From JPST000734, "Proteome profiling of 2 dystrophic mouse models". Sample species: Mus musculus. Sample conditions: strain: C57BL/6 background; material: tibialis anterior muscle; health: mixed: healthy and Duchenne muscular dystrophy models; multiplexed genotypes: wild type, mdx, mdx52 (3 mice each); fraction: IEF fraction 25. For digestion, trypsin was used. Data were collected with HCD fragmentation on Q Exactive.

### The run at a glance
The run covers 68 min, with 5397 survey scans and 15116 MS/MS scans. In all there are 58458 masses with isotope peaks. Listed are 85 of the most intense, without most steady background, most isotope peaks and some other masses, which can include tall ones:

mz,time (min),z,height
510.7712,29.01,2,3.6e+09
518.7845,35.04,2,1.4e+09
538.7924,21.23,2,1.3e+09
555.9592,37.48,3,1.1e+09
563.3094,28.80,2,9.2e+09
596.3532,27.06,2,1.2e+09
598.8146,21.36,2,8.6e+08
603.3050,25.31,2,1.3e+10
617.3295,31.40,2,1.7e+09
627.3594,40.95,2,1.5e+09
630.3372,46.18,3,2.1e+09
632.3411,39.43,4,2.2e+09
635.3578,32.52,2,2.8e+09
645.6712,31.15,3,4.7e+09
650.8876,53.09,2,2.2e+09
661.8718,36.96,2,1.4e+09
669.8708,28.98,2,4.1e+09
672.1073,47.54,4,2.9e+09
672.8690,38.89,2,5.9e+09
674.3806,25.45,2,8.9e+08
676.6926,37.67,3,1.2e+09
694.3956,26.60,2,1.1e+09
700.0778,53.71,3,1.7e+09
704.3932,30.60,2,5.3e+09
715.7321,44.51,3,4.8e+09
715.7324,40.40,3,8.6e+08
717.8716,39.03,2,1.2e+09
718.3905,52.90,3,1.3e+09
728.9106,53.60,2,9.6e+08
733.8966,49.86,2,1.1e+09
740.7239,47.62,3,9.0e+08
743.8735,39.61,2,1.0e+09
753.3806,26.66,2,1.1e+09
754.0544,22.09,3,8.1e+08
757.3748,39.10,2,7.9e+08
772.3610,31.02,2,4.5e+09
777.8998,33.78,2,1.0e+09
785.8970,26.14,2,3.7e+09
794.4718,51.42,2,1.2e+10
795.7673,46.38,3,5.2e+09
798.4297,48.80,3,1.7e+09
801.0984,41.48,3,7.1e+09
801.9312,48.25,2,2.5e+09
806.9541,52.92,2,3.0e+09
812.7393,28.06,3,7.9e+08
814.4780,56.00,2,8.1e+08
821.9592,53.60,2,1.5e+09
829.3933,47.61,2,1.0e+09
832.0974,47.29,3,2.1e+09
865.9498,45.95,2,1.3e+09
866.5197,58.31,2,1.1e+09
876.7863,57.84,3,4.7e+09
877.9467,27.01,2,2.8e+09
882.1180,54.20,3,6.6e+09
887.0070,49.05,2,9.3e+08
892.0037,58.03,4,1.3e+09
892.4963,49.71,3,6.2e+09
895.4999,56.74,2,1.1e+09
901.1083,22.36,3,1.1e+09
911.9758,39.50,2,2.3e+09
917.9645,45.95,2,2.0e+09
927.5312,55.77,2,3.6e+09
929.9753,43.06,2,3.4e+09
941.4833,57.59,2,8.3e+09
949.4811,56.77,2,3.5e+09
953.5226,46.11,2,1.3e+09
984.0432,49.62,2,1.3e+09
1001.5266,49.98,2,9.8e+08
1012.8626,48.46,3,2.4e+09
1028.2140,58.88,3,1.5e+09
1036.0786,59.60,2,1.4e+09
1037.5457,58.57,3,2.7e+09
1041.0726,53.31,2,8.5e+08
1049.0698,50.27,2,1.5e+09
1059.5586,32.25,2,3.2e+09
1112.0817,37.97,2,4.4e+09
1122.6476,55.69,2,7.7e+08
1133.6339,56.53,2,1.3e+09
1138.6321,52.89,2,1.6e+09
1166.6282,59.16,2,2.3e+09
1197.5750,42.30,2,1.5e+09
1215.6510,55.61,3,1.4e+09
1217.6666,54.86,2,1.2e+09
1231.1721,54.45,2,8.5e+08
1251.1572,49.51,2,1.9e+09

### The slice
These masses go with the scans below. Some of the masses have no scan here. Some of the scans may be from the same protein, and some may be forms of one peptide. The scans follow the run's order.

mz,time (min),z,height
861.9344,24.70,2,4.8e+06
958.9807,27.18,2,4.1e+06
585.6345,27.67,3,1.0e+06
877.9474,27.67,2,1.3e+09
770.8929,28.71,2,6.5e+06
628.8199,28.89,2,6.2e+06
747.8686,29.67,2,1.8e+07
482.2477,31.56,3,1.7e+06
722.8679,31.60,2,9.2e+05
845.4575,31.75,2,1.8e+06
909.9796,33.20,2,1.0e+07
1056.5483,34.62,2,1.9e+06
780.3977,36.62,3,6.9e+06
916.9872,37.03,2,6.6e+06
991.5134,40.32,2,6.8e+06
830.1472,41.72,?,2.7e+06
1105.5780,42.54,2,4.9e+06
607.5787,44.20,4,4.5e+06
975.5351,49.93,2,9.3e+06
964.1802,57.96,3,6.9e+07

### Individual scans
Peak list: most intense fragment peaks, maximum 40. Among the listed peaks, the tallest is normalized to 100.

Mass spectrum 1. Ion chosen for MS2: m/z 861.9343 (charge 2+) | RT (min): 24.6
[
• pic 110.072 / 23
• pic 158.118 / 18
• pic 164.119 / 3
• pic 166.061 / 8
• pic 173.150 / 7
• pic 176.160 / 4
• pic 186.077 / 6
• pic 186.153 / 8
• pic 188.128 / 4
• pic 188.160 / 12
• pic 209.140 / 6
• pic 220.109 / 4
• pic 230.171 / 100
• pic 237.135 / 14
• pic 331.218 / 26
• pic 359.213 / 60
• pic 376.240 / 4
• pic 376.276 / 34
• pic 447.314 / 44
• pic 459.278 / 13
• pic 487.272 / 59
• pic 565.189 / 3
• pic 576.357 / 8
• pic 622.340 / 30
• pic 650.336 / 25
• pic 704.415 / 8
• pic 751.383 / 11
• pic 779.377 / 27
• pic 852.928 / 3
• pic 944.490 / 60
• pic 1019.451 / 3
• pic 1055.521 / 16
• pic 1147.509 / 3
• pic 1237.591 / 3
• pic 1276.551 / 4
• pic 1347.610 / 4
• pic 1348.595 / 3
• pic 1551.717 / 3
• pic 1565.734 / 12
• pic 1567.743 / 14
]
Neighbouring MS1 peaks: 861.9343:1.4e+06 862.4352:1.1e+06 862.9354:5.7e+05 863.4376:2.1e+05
Call: [+229.1629]-EQYEEE[-18.0106]QEAK[+229.1629] (prob. 45%); else [+229.1629]-EQYEE[-18.0106]EQEAK[+229.1629] (prob. 45%)
Too few site-determining ions to place the modification firmly.
Source protein: Myosin-4 (Myh4, Q5SX39) (or a close relative)
Peaks accounted for, assuming the first: [(230.171, "cleaved tag"), (359.213, "b1"), (944.490, "y6"), (487.272, "b2"), (447.314, "y2"), (376.276, "y1"), (622.340, "a3"), (779.377, "b4"), (331.218, "a1"), (650.336, "b3"), (1055.521, "y7-H2O"), (459.278, "a2"), (751.383, "a4"), (576.357, "y3"), (704.415, "y4"), (1276.551, "b8"), (852.928, "p-H2O^2"), (1147.509, "b7"), (1019.451, "b6")]

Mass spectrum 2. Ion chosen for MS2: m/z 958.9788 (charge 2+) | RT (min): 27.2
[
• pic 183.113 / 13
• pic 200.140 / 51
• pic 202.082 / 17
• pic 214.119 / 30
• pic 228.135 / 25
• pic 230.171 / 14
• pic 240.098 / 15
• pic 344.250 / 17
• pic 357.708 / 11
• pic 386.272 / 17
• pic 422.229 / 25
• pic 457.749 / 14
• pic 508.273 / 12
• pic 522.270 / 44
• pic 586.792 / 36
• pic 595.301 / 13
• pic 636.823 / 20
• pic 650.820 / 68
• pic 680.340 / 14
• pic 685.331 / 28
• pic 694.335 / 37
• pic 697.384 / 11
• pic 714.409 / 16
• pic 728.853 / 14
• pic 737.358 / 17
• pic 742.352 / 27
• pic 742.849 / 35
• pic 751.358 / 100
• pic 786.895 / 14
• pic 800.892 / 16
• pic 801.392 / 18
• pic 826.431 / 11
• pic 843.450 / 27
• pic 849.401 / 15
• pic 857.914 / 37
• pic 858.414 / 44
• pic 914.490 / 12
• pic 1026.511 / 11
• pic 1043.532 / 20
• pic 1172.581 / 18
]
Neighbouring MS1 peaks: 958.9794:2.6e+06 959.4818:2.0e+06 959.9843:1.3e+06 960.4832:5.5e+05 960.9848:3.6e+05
Call: [+229.1629]-RQAEEAEEQSNVNLA (prob. 99%)
Source protein: Myosin-4 (Myh4, Q5SX39) (or a close relative)
Peaks accounted for: [(751.358, "b11^2"), (650.820, "b9^2"), (200.140, "int NL-CO"), (858.414, "b13^2+i"), (522.270, "b7^2"), (857.914, "b13^2"), (694.335, "b10^2"), (586.792, "b8^2"), (742.849, "b11-NH3^2"), (214.119, "int NV"), (685.331, "b10-H2O^2"), (843.450, "b5"), (742.352, "b11-H2O^2"), (228.135, "int NL"), (1043.532, "b7"), (1172.581, "b8"), (801.392, "b12^2+i"), (202.082, "int SN"), (386.272, "b1"), (800.892, "b12^2"), (714.409, "b4"), (849.401, "b13-NH3^2"), (230.171, "cleaved tag"), (914.490, "b6"), (697.384, "b4-NH3"), (1026.511, "b7-NH3"), (826.431, "b5-NH3")]

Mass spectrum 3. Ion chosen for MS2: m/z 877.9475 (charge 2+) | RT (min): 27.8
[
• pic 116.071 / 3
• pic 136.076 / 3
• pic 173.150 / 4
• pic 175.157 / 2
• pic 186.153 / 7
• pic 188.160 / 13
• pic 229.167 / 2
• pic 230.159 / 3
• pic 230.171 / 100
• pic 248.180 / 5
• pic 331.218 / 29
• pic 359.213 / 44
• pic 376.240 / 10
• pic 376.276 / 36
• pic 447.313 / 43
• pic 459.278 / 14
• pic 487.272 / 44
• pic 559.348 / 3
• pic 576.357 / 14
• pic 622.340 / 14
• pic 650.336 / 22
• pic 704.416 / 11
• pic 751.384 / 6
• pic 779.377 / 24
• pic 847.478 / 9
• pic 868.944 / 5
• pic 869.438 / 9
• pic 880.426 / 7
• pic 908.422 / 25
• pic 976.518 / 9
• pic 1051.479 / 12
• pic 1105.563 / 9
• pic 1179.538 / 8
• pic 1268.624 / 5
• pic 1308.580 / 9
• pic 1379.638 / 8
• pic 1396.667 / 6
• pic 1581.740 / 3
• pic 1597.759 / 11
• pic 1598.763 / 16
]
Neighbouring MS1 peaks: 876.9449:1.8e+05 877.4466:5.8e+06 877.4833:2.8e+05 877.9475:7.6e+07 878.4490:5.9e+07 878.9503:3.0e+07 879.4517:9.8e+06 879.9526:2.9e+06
Call: [+229.1629]-EQYEEE[+14.0157]QEAK[+229.1629] (prob. 90%)
Source protein: Myosin-4 (Myh4, Q5SX39) (or a close relative)
Peaks accounted for: [(230.171, "cleaved tag"), (359.213, "b1"), (487.272, "b2"), (447.313, "y2"), (376.276, "y1"), (331.218, "a1"), (908.422, "b5"), (779.377, "b4"), (650.336, "b3"), (622.340, "a3"), (576.357, "y3"), (459.278, "a2"), (1051.479, "b6"), (704.416, "y4"), (847.478, "y5"), (869.438, "p-NH3^2"), (976.518, "y6"), (1105.563, "y7"), (1308.580, "b8"), (1179.538, "b7"), (880.426, "a5"), (751.384, "a4"), (1268.624, "y8"), (868.944, "p-H2O^2"), (136.076, "imm Y")]

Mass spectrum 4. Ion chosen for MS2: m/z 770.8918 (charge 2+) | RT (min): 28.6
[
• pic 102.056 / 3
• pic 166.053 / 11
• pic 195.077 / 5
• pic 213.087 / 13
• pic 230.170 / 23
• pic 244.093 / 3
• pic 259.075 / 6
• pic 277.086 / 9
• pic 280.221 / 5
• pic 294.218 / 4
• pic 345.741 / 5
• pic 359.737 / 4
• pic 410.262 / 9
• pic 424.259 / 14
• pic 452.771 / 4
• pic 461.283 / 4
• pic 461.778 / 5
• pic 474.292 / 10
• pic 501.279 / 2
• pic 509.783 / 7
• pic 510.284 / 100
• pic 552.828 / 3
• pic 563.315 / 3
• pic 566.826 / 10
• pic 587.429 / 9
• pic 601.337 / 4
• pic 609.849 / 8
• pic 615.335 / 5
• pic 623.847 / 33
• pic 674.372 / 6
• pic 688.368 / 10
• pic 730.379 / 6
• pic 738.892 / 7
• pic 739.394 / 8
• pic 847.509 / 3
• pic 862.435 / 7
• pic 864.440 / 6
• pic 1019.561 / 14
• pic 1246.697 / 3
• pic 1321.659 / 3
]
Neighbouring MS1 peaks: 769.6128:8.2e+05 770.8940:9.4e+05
Call: [+229.1629]-K[+229.1629]MEGDLNEM[+15.9949] (prob. 99%)
Source protein: Myosin-4 (Myh4, Q5SX39) (or a close relative)
Peaks accounted for: [(510.284, "b5^2"), (623.847, "b7^2"), (230.170, "cleaved tag"), (1019.561, "b5"), (166.053, "y1"), (566.826, "b6^2"), (688.368, "b8^2"), (277.086, "y2-H2O"), (587.429, "b1"), (739.394, "p-CH4SO^2+i"), (738.892, "p-CH4SO^2"), (615.335, "b7-NH3^2"), (452.771, "b4^2"), (244.093, "int NE"), (1246.697, "b7"), (102.056, "imm E"), (847.509, "b3"), (501.279, "b5-H2O^2")]

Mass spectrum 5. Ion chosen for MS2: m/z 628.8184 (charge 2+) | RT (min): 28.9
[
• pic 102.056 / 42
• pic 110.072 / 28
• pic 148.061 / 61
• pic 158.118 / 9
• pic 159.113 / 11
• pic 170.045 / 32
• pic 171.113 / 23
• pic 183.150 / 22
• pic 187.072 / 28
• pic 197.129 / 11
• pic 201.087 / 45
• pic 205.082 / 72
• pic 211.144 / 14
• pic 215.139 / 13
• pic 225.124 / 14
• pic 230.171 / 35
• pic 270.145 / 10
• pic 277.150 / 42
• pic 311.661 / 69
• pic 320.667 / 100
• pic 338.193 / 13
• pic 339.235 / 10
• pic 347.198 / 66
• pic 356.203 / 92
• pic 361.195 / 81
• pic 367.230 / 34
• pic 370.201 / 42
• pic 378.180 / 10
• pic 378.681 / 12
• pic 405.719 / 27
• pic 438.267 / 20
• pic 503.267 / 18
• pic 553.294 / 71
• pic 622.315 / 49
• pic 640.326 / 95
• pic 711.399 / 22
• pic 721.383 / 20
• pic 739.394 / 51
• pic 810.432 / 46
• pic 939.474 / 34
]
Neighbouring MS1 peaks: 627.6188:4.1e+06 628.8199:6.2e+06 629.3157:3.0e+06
Call: [+229.1629]-HADSVAELGE (prob. 99%)
Source protein: Myosin-4 (Myh4, Q5SX39) (or a close relative)
Peaks accounted for: [(640.326, "b4"), (361.195, "b5-H2O^2"), (205.082, "y2"), (553.294, "b3"), (148.061, "y1"), (739.394, "b5"), (622.315, "b4-H2O"), (810.432, "b6"), (201.087, "int AE"), (102.056, "imm E"), (370.201, "b5^2"), (230.171, "cleaved tag"), (367.230, "b1"), (939.474, "b7"), (110.072, "imm H"), (187.072, "y2-H2O"), (405.719, "b6^2"), (171.113, "int VA"), (711.399, "a5"), (721.383, "b5-H2O"), (438.267, "b2"), (339.235, "a1")]

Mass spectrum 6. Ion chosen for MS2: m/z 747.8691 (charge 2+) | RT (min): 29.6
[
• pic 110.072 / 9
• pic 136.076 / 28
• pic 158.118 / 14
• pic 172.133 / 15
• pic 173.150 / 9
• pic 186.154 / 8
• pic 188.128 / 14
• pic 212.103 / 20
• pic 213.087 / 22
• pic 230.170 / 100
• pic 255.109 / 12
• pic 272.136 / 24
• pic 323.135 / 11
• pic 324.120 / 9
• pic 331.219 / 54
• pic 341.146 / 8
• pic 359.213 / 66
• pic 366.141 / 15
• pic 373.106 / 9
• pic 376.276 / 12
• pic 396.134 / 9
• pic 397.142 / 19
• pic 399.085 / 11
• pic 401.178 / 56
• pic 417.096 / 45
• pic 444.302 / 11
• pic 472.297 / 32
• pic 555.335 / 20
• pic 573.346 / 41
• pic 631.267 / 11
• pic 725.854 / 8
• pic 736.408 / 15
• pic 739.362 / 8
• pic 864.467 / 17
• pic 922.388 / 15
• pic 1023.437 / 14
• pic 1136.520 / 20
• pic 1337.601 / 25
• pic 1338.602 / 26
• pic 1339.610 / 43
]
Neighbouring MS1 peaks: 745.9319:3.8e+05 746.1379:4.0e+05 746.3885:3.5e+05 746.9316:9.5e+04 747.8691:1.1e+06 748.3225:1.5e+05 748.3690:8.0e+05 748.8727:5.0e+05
Call: [+229.1629]-ELTYQTEED[-18.0106]R (prob. 85%); else other (prob. 15%)
Source protein: Myosin-4 (Myh4, Q5SX39) (or a close relative)
Peaks accounted for: [(230.170, "cleaved tag"), (359.213, "b1"), (401.178, "y3"), (331.219, "a1"), (573.346, "b3"), (472.297, "b2"), (136.076, "imm Y"), (272.136, "y2"), (1136.520, "y9"), (555.335, "b3-H2O"), (864.467, "b5"), (736.408, "b4"), (922.388, "y7"), (1023.437, "y8"), (255.109, "y2-NH3"), (444.302, "a2"), (631.267, "y5")]

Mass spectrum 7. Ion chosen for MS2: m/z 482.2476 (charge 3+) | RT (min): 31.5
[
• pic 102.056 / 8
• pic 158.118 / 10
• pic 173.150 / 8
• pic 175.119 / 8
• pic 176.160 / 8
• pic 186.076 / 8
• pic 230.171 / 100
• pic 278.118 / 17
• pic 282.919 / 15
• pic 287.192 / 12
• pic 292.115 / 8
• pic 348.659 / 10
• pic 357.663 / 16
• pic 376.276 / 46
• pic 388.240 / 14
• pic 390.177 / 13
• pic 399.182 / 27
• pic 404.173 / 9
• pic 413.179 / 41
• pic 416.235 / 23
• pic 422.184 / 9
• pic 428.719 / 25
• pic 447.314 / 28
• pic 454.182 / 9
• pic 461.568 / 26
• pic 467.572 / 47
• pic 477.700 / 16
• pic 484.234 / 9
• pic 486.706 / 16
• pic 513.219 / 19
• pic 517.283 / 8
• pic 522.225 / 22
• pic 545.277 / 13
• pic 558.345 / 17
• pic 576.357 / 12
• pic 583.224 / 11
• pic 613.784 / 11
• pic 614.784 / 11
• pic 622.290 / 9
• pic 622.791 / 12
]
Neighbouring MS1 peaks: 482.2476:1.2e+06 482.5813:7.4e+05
Call: [+229.1629]-TEELEEAK[+229.1629] and a calcium ion in place of two protons (+37.947 Da), position not fixed by the fragments (prob. 90%)
Source protein: Myosin-4 (Myh4, Q5SX39) (or a close relative)
Peaks accounted for: [(230.171, "cleaved tag"), (376.276, "y1"), (447.314, "y2"), (428.719, "y5^2"), (558.345, "y3-H2O"), (576.357, "y3"), (484.234, "y6-H2O^2"), (102.056, "imm E")]

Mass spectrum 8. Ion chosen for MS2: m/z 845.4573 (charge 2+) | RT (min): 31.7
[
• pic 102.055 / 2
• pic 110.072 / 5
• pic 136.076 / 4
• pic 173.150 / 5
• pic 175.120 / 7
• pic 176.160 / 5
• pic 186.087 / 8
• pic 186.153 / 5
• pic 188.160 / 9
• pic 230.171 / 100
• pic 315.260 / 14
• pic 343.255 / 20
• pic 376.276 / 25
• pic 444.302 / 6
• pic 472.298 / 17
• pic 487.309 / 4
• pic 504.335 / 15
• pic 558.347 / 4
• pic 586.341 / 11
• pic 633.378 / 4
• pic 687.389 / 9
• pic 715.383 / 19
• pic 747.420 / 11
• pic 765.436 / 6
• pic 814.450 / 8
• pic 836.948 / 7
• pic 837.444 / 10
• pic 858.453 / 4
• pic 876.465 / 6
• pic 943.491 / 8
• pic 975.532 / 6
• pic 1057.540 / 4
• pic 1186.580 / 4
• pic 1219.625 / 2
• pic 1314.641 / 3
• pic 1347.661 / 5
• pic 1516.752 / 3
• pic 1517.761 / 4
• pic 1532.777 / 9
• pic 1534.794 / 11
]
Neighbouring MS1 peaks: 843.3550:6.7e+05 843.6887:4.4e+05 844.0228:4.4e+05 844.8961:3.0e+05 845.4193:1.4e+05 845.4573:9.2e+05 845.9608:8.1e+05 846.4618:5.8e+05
Call: [+229.1629]-LENEVENEQK[+229.1629] (prob. 99%)
Source protein: Myosin-4 (Myh4, Q5SX39)
Peaks accounted for: [(230.171, "cleaved tag"), (376.276, "y1"), (343.255, "b1"), (715.383, "b4"), (472.298, "b2"), (504.335, "y2"), (315.260, "a1"), (747.420, "y4"), (586.341, "b3"), (837.444, "p-NH3^2+i"), (687.389, "a4"), (814.450, "b5"), (943.491, "b6"), (836.948, "p-NH3^2"), (444.302, "a2"), (876.465, "y5"), (975.532, "y6"), (1347.661, "y9"), (1057.540, "b7"), (633.378, "y3"), (1186.580, "b8"), (558.347, "a3"), (487.309, "y2-NH3"), (858.453, "y5-H2O"), (1314.641, "b9"), (102.055, "imm E")]

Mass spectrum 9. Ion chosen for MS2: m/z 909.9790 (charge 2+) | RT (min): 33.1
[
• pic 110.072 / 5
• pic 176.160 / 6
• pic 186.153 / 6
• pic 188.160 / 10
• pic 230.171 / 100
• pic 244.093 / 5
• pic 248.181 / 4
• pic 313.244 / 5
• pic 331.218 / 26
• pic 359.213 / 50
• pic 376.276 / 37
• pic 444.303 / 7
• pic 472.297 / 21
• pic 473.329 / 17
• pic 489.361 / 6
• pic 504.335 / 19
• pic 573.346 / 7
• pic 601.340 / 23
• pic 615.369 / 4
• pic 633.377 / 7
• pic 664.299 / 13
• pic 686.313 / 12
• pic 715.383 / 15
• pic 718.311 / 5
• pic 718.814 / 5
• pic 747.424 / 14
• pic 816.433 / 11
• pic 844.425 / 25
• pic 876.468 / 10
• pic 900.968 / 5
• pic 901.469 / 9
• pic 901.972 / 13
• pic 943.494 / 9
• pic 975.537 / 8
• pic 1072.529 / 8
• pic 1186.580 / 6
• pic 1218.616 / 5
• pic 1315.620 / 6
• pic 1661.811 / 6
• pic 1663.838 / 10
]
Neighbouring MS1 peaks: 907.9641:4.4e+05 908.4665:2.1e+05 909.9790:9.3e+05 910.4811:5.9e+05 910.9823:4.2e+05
Relative to scan 8, the neutral mass is about 129.04 Da heavier. Shared peaks include scan 8's y1, y2, y3, y4, y5 and y6. Shifted by that mass: scan 8's b1 to 472.297 (b2 here), b2 to 601.340 (b3 here), b3 to 715.383 (b4 here), b4 to 844.425 (b5 here), b5 to 943.494 (b6 here).
Call: [+229.1629]-ELENEVENEQK[+229.1629] (prob. 99%)
Source protein: Myosin-4 (Myh4, Q5SX39)
Peaks accounted for: [(230.171, "cleaved tag"), (359.213, "b1"), (376.276, "y1"), (331.218, "a1"), (844.425, "b5"), (601.340, "b3"), (472.297, "b2"), (504.335, "y2"), (715.383, "b4"), (747.424, "y4"), (901.972, "p-NH3^2+i"), (816.433, "a5"), (876.468, "y5"), (943.494, "b6"), (901.469, "p-NH3^2"), (975.537, "y6"), (1072.529, "b7"), (573.346, "a3"), (633.377, "y3"), (444.303, "a2"), (1315.620, "b9"), (1186.580, "b8"), (244.093, "int EN"), (900.968, "p-H2O^2"), (1218.616, "y8"), (615.369, "y3-H2O")]

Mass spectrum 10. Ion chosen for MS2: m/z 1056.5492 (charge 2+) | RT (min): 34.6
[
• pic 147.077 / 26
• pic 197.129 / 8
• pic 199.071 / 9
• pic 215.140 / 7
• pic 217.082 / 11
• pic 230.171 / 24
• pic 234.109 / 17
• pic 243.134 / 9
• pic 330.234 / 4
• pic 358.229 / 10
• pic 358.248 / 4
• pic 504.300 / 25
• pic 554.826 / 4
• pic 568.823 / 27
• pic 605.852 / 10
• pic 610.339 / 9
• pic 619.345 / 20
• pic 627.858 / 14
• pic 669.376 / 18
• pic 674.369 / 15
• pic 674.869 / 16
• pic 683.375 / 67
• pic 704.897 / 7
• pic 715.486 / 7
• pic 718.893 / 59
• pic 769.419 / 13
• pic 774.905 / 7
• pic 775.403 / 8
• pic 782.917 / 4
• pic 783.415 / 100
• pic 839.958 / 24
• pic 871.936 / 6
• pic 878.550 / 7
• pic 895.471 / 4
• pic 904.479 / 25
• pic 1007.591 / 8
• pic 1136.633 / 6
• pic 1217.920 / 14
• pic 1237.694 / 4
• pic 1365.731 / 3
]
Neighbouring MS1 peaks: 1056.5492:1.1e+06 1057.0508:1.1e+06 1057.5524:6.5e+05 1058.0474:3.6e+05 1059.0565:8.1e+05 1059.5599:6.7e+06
Call: [+229.1629]-QK[+229.1629]YEETQAELEASQ (prob. 99%)
Source protein: Myosin-4 (Myh4, Q5SX39)
Peaks accounted for: [(783.415, "b9^2"), (683.375, "b7^2"), (718.893, "b8^2"), (147.077, "y1"), (904.479, "b11^2"), (230.171, "cleaved tag"), (839.958, "b10^2"), (234.109, "y2"), (674.869, "b7-H2O^2+i"), (674.369, "b7-H2O^2"), (217.082, "y2-NH3"), (358.229, "b1"), (243.134, "int EL"), (775.403, "b9-NH3^2+i"), (1007.591, "b4"), (215.140, "int EL-CO"), (715.486, "b2"), (878.550, "b3"), (774.905, "b9-NH3^2"), (1136.633, "b5"), (330.234, "a1"), (1237.694, "b6"), (895.471, "b11-H2O^2"), (1365.731, "b7")]

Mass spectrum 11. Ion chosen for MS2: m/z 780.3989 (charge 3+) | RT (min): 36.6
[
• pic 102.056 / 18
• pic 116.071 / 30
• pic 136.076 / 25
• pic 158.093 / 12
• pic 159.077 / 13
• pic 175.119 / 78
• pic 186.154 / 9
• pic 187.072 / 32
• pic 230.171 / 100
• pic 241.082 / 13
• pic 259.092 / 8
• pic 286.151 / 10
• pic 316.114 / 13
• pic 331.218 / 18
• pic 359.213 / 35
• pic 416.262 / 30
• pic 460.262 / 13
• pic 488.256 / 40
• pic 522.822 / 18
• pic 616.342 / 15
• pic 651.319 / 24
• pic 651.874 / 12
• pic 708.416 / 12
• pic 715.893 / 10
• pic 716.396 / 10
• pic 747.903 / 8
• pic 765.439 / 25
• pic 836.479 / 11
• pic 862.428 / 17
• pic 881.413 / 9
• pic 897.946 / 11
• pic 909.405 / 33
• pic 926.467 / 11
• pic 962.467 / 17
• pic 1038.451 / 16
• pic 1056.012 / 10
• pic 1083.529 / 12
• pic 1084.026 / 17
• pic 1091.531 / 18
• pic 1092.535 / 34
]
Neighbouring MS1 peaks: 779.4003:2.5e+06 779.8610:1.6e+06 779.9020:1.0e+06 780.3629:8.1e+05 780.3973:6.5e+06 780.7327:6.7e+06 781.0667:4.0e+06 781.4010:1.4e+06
Call: [+229.1629]-EQ[+0.9840]YEEEQEAK[+229.1629]AELQR (prob. 99%)
Source protein: Myosin-4 (Myh4, Q5SX39) (or a close relative)
Peaks accounted for: [(230.171, "cleaved tag"), (175.119, "y1"), (488.256, "b2"), (359.213, "b1"), (909.405, "b5"), (416.262, "y3"), (136.076, "imm Y"), (651.319, "b3"), (522.822, "y7^2"), (331.218, "a1"), (102.056, "imm E"), (962.467, "b12^2"), (862.428, "b10^2"), (1038.451, "b6"), (616.342, "y5"), (241.082, "int EE-H2O"), (460.262, "a2"), (158.093, "y1-NH3"), (926.467, "y13^2"), (897.946, "b11^2"), (716.396, "y10^2+i"), (286.151, "y2-NH3"), (715.893, "y10^2"), (881.413, "a5"), (259.092, "int EE")]

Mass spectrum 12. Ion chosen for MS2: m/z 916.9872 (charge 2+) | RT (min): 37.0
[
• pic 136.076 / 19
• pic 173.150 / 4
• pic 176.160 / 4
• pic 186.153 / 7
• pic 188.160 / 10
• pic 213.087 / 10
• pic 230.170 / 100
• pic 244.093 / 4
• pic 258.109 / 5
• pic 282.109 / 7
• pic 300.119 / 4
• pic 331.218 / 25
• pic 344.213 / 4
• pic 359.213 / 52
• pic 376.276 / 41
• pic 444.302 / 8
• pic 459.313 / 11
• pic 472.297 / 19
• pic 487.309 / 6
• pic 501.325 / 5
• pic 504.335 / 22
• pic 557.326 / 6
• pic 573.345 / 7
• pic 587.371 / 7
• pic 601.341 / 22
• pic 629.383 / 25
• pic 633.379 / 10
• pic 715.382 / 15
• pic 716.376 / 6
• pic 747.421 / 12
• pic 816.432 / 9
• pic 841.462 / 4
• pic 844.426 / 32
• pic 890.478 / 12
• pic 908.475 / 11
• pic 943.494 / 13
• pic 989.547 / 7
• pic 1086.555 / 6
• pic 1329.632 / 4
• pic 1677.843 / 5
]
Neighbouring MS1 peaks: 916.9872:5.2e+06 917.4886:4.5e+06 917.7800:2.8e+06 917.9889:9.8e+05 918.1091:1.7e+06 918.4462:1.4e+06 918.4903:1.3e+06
Compared with scan 9, this peptide measures about 14.02 Da heavier. The peaks in common include that scan's b3, b4, b5, b6, y1, y2, y3 and y4. Moved by the same mass: that scan's b7 to 1086.555, b9 to 1329.632, y5 to 890.478, y6 to 989.547.
Call: [+229.1629]-ELENEVE[+14.0157]NEQK[+229.1629] (prob. 90%)
Source protein: Myosin-4 (Myh4, Q5SX39)
Peaks accounted for: [(230.170, "cleaved tag"), (359.213, "b1"), (376.276, "y1"), (844.426, "b5"), (331.218, "a1"), (601.341, "b3"), (504.335, "y2"), (472.297, "b2"), (715.382, "b4"), (943.494, "b6"), (747.421, "y4"), (890.478, "y5"), (908.475, "p-NH3^2"), (633.379, "y3"), (816.432, "a5"), (444.302, "a2"), (573.345, "a3"), (989.547, "y6"), (487.309, "y2-NH3"), (1086.555, "b7"), (258.109, "int E[+14.0157]N"), (1329.632, "b9"), (244.093, "int EN")]

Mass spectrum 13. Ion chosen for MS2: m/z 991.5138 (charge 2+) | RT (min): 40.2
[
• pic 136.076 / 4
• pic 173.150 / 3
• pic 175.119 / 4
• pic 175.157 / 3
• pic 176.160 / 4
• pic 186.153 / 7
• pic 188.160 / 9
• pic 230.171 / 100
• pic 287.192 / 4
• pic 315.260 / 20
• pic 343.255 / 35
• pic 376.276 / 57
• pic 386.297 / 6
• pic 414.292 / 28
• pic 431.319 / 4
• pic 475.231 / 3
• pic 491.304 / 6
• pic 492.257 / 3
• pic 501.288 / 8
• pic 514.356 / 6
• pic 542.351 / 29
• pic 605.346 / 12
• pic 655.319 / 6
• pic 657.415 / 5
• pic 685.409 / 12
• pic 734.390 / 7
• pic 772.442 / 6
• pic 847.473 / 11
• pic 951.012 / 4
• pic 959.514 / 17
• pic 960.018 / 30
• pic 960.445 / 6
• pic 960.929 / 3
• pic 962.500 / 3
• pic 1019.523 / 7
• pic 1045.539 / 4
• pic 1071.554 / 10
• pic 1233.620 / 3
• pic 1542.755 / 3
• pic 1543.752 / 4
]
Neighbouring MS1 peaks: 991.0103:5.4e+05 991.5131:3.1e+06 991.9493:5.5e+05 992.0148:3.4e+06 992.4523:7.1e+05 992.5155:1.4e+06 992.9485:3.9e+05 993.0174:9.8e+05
Call: [+229.1629]-LAQE[+14.0157]STM[+15.9949]DIENDK[+229.1629] (prob. 90%)
Source protein: Myosin-4 (Myh4, Q5SX39) (or a close relative)
Peaks accounted for: [(230.171, "cleaved tag"), (376.276, "y1"), (343.255, "b1"), (960.018, "p-CH4SO^2+i"), (542.351, "b3"), (414.292, "b2"), (315.260, "a1"), (959.514, "p-CH4SO^2"), (685.409, "b4"), (605.346, "y3"), (847.473, "y5"), (1071.554, "b8-CH4SO"), (734.390, "y4"), (772.442, "b5"), (514.356, "a3"), (491.304, "y2"), (386.297, "a2"), (657.415, "a4"), (1543.752, "b12-CH4SO+i"), (1045.539, "y7-CH4SO"), (1542.755, "b12-CH4SO"), (1233.620, "y9-CH4SO"), (962.500, "y6")]

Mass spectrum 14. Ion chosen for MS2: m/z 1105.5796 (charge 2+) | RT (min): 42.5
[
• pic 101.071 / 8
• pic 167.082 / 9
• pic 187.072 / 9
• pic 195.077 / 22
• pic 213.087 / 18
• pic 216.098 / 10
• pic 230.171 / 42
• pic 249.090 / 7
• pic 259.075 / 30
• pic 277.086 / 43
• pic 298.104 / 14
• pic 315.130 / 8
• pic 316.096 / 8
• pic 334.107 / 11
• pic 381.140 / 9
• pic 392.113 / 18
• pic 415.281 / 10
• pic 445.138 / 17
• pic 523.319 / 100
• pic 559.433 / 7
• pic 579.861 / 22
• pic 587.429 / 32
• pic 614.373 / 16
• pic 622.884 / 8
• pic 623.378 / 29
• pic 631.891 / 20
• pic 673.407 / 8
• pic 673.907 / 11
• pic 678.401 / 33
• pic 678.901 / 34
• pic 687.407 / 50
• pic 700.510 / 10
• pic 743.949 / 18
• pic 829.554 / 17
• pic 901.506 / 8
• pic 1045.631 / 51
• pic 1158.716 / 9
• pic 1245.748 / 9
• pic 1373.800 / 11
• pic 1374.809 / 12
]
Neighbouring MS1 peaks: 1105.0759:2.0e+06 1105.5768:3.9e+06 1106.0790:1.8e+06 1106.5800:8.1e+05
Call: [+229.1629]-K[+229.1629]LETDISQIQGEM[+15.9949]ED (prob. 90%)
Source protein: Myosin-4 (Myh4, Q5SX39) (or a close relative)
Peaks accounted for: [(1045.631, "b5"), (687.407, "b8^2"), (277.086, "int EM[+15.9949]"), (230.171, "cleaved tag"), (678.901, "b8-H2O^2+i"), (678.401, "b8-H2O^2"), (587.429, "b1"), (259.075, "int EM[+15.9949]-H2O"), (623.378, "b7^2"), (743.949, "b9^2"), (392.113, "y3-H2O"), (829.554, "b3"), (614.373, "b7-H2O^2"), (1374.809, "b8+i"), (1373.800, "b8"), (334.107, "int GEM[+15.9949]"), (700.510, "b2"), (216.098, "int SQ"), (1158.716, "b6"), (1245.748, "b7"), (187.072, "int GE"), (315.130, "int QGE"), (316.096, "int GEM[+15.9949]-H2O"), (101.071, "imm Q"), (249.090, "int EM[+15.9949]-CO"), (559.433, "a1")]

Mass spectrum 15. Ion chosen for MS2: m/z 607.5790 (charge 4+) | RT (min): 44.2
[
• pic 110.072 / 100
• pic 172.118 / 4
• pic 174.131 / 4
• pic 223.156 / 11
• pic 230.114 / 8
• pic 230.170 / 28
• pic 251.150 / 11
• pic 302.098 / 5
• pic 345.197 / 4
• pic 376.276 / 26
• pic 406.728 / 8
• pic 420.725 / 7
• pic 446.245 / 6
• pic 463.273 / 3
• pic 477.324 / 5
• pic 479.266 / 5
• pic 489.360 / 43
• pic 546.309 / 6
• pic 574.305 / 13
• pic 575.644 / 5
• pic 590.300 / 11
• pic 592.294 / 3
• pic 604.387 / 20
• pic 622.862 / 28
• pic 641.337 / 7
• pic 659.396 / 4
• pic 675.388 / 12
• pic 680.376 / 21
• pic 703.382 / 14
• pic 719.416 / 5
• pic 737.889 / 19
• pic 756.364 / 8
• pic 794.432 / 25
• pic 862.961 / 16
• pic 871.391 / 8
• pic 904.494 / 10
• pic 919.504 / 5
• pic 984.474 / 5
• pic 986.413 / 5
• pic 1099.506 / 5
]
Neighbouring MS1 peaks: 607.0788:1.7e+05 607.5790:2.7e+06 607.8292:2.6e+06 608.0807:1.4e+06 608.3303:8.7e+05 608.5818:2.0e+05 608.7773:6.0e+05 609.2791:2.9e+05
Call: unassigned

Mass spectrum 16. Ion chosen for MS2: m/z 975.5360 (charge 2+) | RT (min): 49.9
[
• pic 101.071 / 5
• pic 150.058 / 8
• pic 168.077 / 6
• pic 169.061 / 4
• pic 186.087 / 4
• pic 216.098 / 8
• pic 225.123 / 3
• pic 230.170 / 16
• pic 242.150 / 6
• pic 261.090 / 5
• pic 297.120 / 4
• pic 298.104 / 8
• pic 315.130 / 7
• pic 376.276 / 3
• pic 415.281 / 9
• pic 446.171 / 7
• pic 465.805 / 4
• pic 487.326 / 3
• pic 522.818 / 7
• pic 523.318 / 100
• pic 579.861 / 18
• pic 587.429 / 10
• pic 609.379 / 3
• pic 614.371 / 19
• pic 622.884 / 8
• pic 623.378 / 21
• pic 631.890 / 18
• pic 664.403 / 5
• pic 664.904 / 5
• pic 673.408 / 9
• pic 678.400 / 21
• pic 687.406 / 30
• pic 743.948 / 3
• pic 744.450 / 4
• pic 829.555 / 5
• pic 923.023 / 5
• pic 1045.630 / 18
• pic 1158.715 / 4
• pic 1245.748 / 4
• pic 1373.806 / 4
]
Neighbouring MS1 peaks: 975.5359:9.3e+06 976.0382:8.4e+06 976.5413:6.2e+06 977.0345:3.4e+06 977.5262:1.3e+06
Relative to scan 14, this peptide measures about 260.09 Da lighter. Shared peaks include that scan's b3, b5, b6, b7, b7^2, b8, b8^2 and b9^2.
Call: [+229.1629]-K[+229.1629]LETDISQIQGEM (prob. 99%)
Source protein: Myosin-4 (Myh4, Q5SX39) (or a close relative)
Peaks accounted for: [(687.406, "b8^2"), (678.400, "b8-H2O^2"), (623.378, "b7^2"), (614.371, "b7-H2O^2"), (579.861, "b6^2"), (1045.630, "b5"), (230.170, "cleaved tag"), (587.429, "b1"), (150.058, "y1"), (216.098, "int SQ"), (446.171, "y4-H2O"), (315.130, "int QGE"), (242.150, "int QI"), (261.090, "y2-H2O"), (101.071, "imm Q"), (829.555, "b3"), (297.120, "int QGE-H2O"), (1373.806, "b8"), (1158.715, "b6"), (1245.748, "b7"), (186.087, "int QG"), (744.450, "b9^2+i"), (743.948, "b9^2")]

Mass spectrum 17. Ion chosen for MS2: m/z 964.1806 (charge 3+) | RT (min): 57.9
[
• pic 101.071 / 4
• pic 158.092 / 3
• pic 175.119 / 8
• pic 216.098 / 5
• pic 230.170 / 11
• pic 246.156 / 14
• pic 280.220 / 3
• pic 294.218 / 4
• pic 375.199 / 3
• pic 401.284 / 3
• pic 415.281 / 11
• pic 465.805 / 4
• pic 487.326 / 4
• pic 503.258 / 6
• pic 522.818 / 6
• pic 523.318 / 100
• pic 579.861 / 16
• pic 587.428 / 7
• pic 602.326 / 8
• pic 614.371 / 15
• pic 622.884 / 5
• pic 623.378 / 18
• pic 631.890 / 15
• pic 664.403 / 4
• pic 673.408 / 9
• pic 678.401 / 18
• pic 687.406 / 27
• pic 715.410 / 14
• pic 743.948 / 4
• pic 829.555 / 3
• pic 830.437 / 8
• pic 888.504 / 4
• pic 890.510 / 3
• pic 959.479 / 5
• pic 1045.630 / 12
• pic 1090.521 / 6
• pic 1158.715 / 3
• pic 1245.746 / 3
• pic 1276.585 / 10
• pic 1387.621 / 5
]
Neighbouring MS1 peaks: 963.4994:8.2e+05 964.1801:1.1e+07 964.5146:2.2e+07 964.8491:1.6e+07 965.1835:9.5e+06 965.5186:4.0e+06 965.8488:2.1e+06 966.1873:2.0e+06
Against scan 16, the neutral mass is about 940.46 Da heavier. Recurring here: that scan's b3, b5, b6, b6^2, b7, b7^2, b8^2 and b9^2. Shifted by that mass: scan 16's y1 to 1090.521 (y9 here).
Call: [+229.1629]-K[+229.1629]LETDISQIQGEMEDIVQEAR (prob. 99%)
Source protein: Myosin-4 (Myh4, Q5SX39) (or a close relative)
Peaks accounted for: [(523.318, "b5^2"), (687.406, "b8^2"), (623.378, "b7^2"), (678.401, "b8-H2O^2"), (579.861, "b6^2"), (614.371, "b7-H2O^2"), (715.410, "y6"), (246.156, "y2"), (1045.630, "b5"), (415.281, "b3^2"), (230.170, "cleaved tag"), (1276.585, "y11"), (175.119, "y1"), (830.437, "y7"), (602.326, "y5"), (587.428, "b1"), (1090.521, "y9"), (503.258, "y4"), (1387.621, "y12-NH3"), (216.098, "int SQ"), (959.479, "y8"), (465.805, "b4^2"), (743.948, "b9^2"), (101.071, "imm Q"), (294.218, "b1^2"), (375.199, "y3"), (158.092, "y1-NH3"), (829.555, "b3"), (1245.746, "b7"), (1158.715, "b6")]

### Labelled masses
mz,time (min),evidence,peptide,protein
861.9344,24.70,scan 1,[+229.1629]-EQYEEE[-18.0106]QEAK[+229.1629] (site uncertain),Myh4 (or a close relative)
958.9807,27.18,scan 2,[+229.1629]-RQAEEAEEQSNVNLA,Myh4 (or a close relative)
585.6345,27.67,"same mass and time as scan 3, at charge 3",[+229.1629]-EQYEEE[+14.0157]QEAK[+229.1629],Myh4 (or a close relative)
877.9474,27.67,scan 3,[+229.1629]-EQYEEE[+14.0157]QEAK[+229.1629],Myh4 (or a close relative)
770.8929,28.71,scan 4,[+229.1629]-K[+229.1629]MEGDLNEM[+15.9949],Myh4 (or a close relative)
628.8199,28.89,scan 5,[+229.1629]-HADSVAELGE,Myh4 (or a close relative)
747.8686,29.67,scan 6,[+229.1629]-ELTYQTEED[-18.0106]R,Myh4 (or a close relative)
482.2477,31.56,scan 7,[+229.1629]-TEELEEAK[+229.1629] + a calcium ion in place of two protons (+37.947 Da) (site open),Myh4 (or a close relative)
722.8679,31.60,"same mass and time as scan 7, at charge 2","[+229.1629]-TEELEEAK[+229.1629] and a calcium ion in place of two protons (+37.947 Da), position not fixed by the fragments",Myh4 (or a close relative)
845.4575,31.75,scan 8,[+229.1629]-LENEVENEQK[+229.1629],Myh4
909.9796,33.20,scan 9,[+229.1629]-ELENEVENEQK[+229.1629],Myh4
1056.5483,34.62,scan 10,[+229.1629]-QK[+229.1629]YEETQAELEASQ,Myh4
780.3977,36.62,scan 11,[+229.1629]-EQ[+0.9840]YEEEQEAK[+229.1629]AELQR,Myh4 (or a close relative)
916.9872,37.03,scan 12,[+229.1629]-ELENEVE[+14.0157]NEQK[+229.1629],Myh4
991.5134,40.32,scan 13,[+229.1629]-LAQE[+14.0157]STM[+15.9949]DIENDK[+229.1629],Myh4 (or a close relative)
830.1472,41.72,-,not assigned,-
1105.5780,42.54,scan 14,[+229.1629]-K[+229.1629]LETDISQIQGEM[+15.9949]ED,Myh4 (or a close relative)
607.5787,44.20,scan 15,not assigned,-
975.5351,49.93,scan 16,[+229.1629]-K[+229.1629]LETDISQIQGEM,Myh4 (or a close relative)
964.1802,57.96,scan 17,[+229.1629]-K[+229.1629]LETDISQIQGEMEDIVQEAR,Myh4 (or a close relative)

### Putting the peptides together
- Scans 1, 2, 3, 4, 5, 6, 7, 8, 9, 10, 11, 12, 13, 14, 16 and 17: 14 peptides of Myosin-4 (Myh4, Q5SX39). These scans cover residues 1065-1077, 1200-1209, 1349-1363, 1387-1394, 1462-1475, 1621-1629, 1733-1753, 1825-1835, 1853-1862 and 1884-1898 of its 1939 residues. 11 of the peptides could also come from a close relative.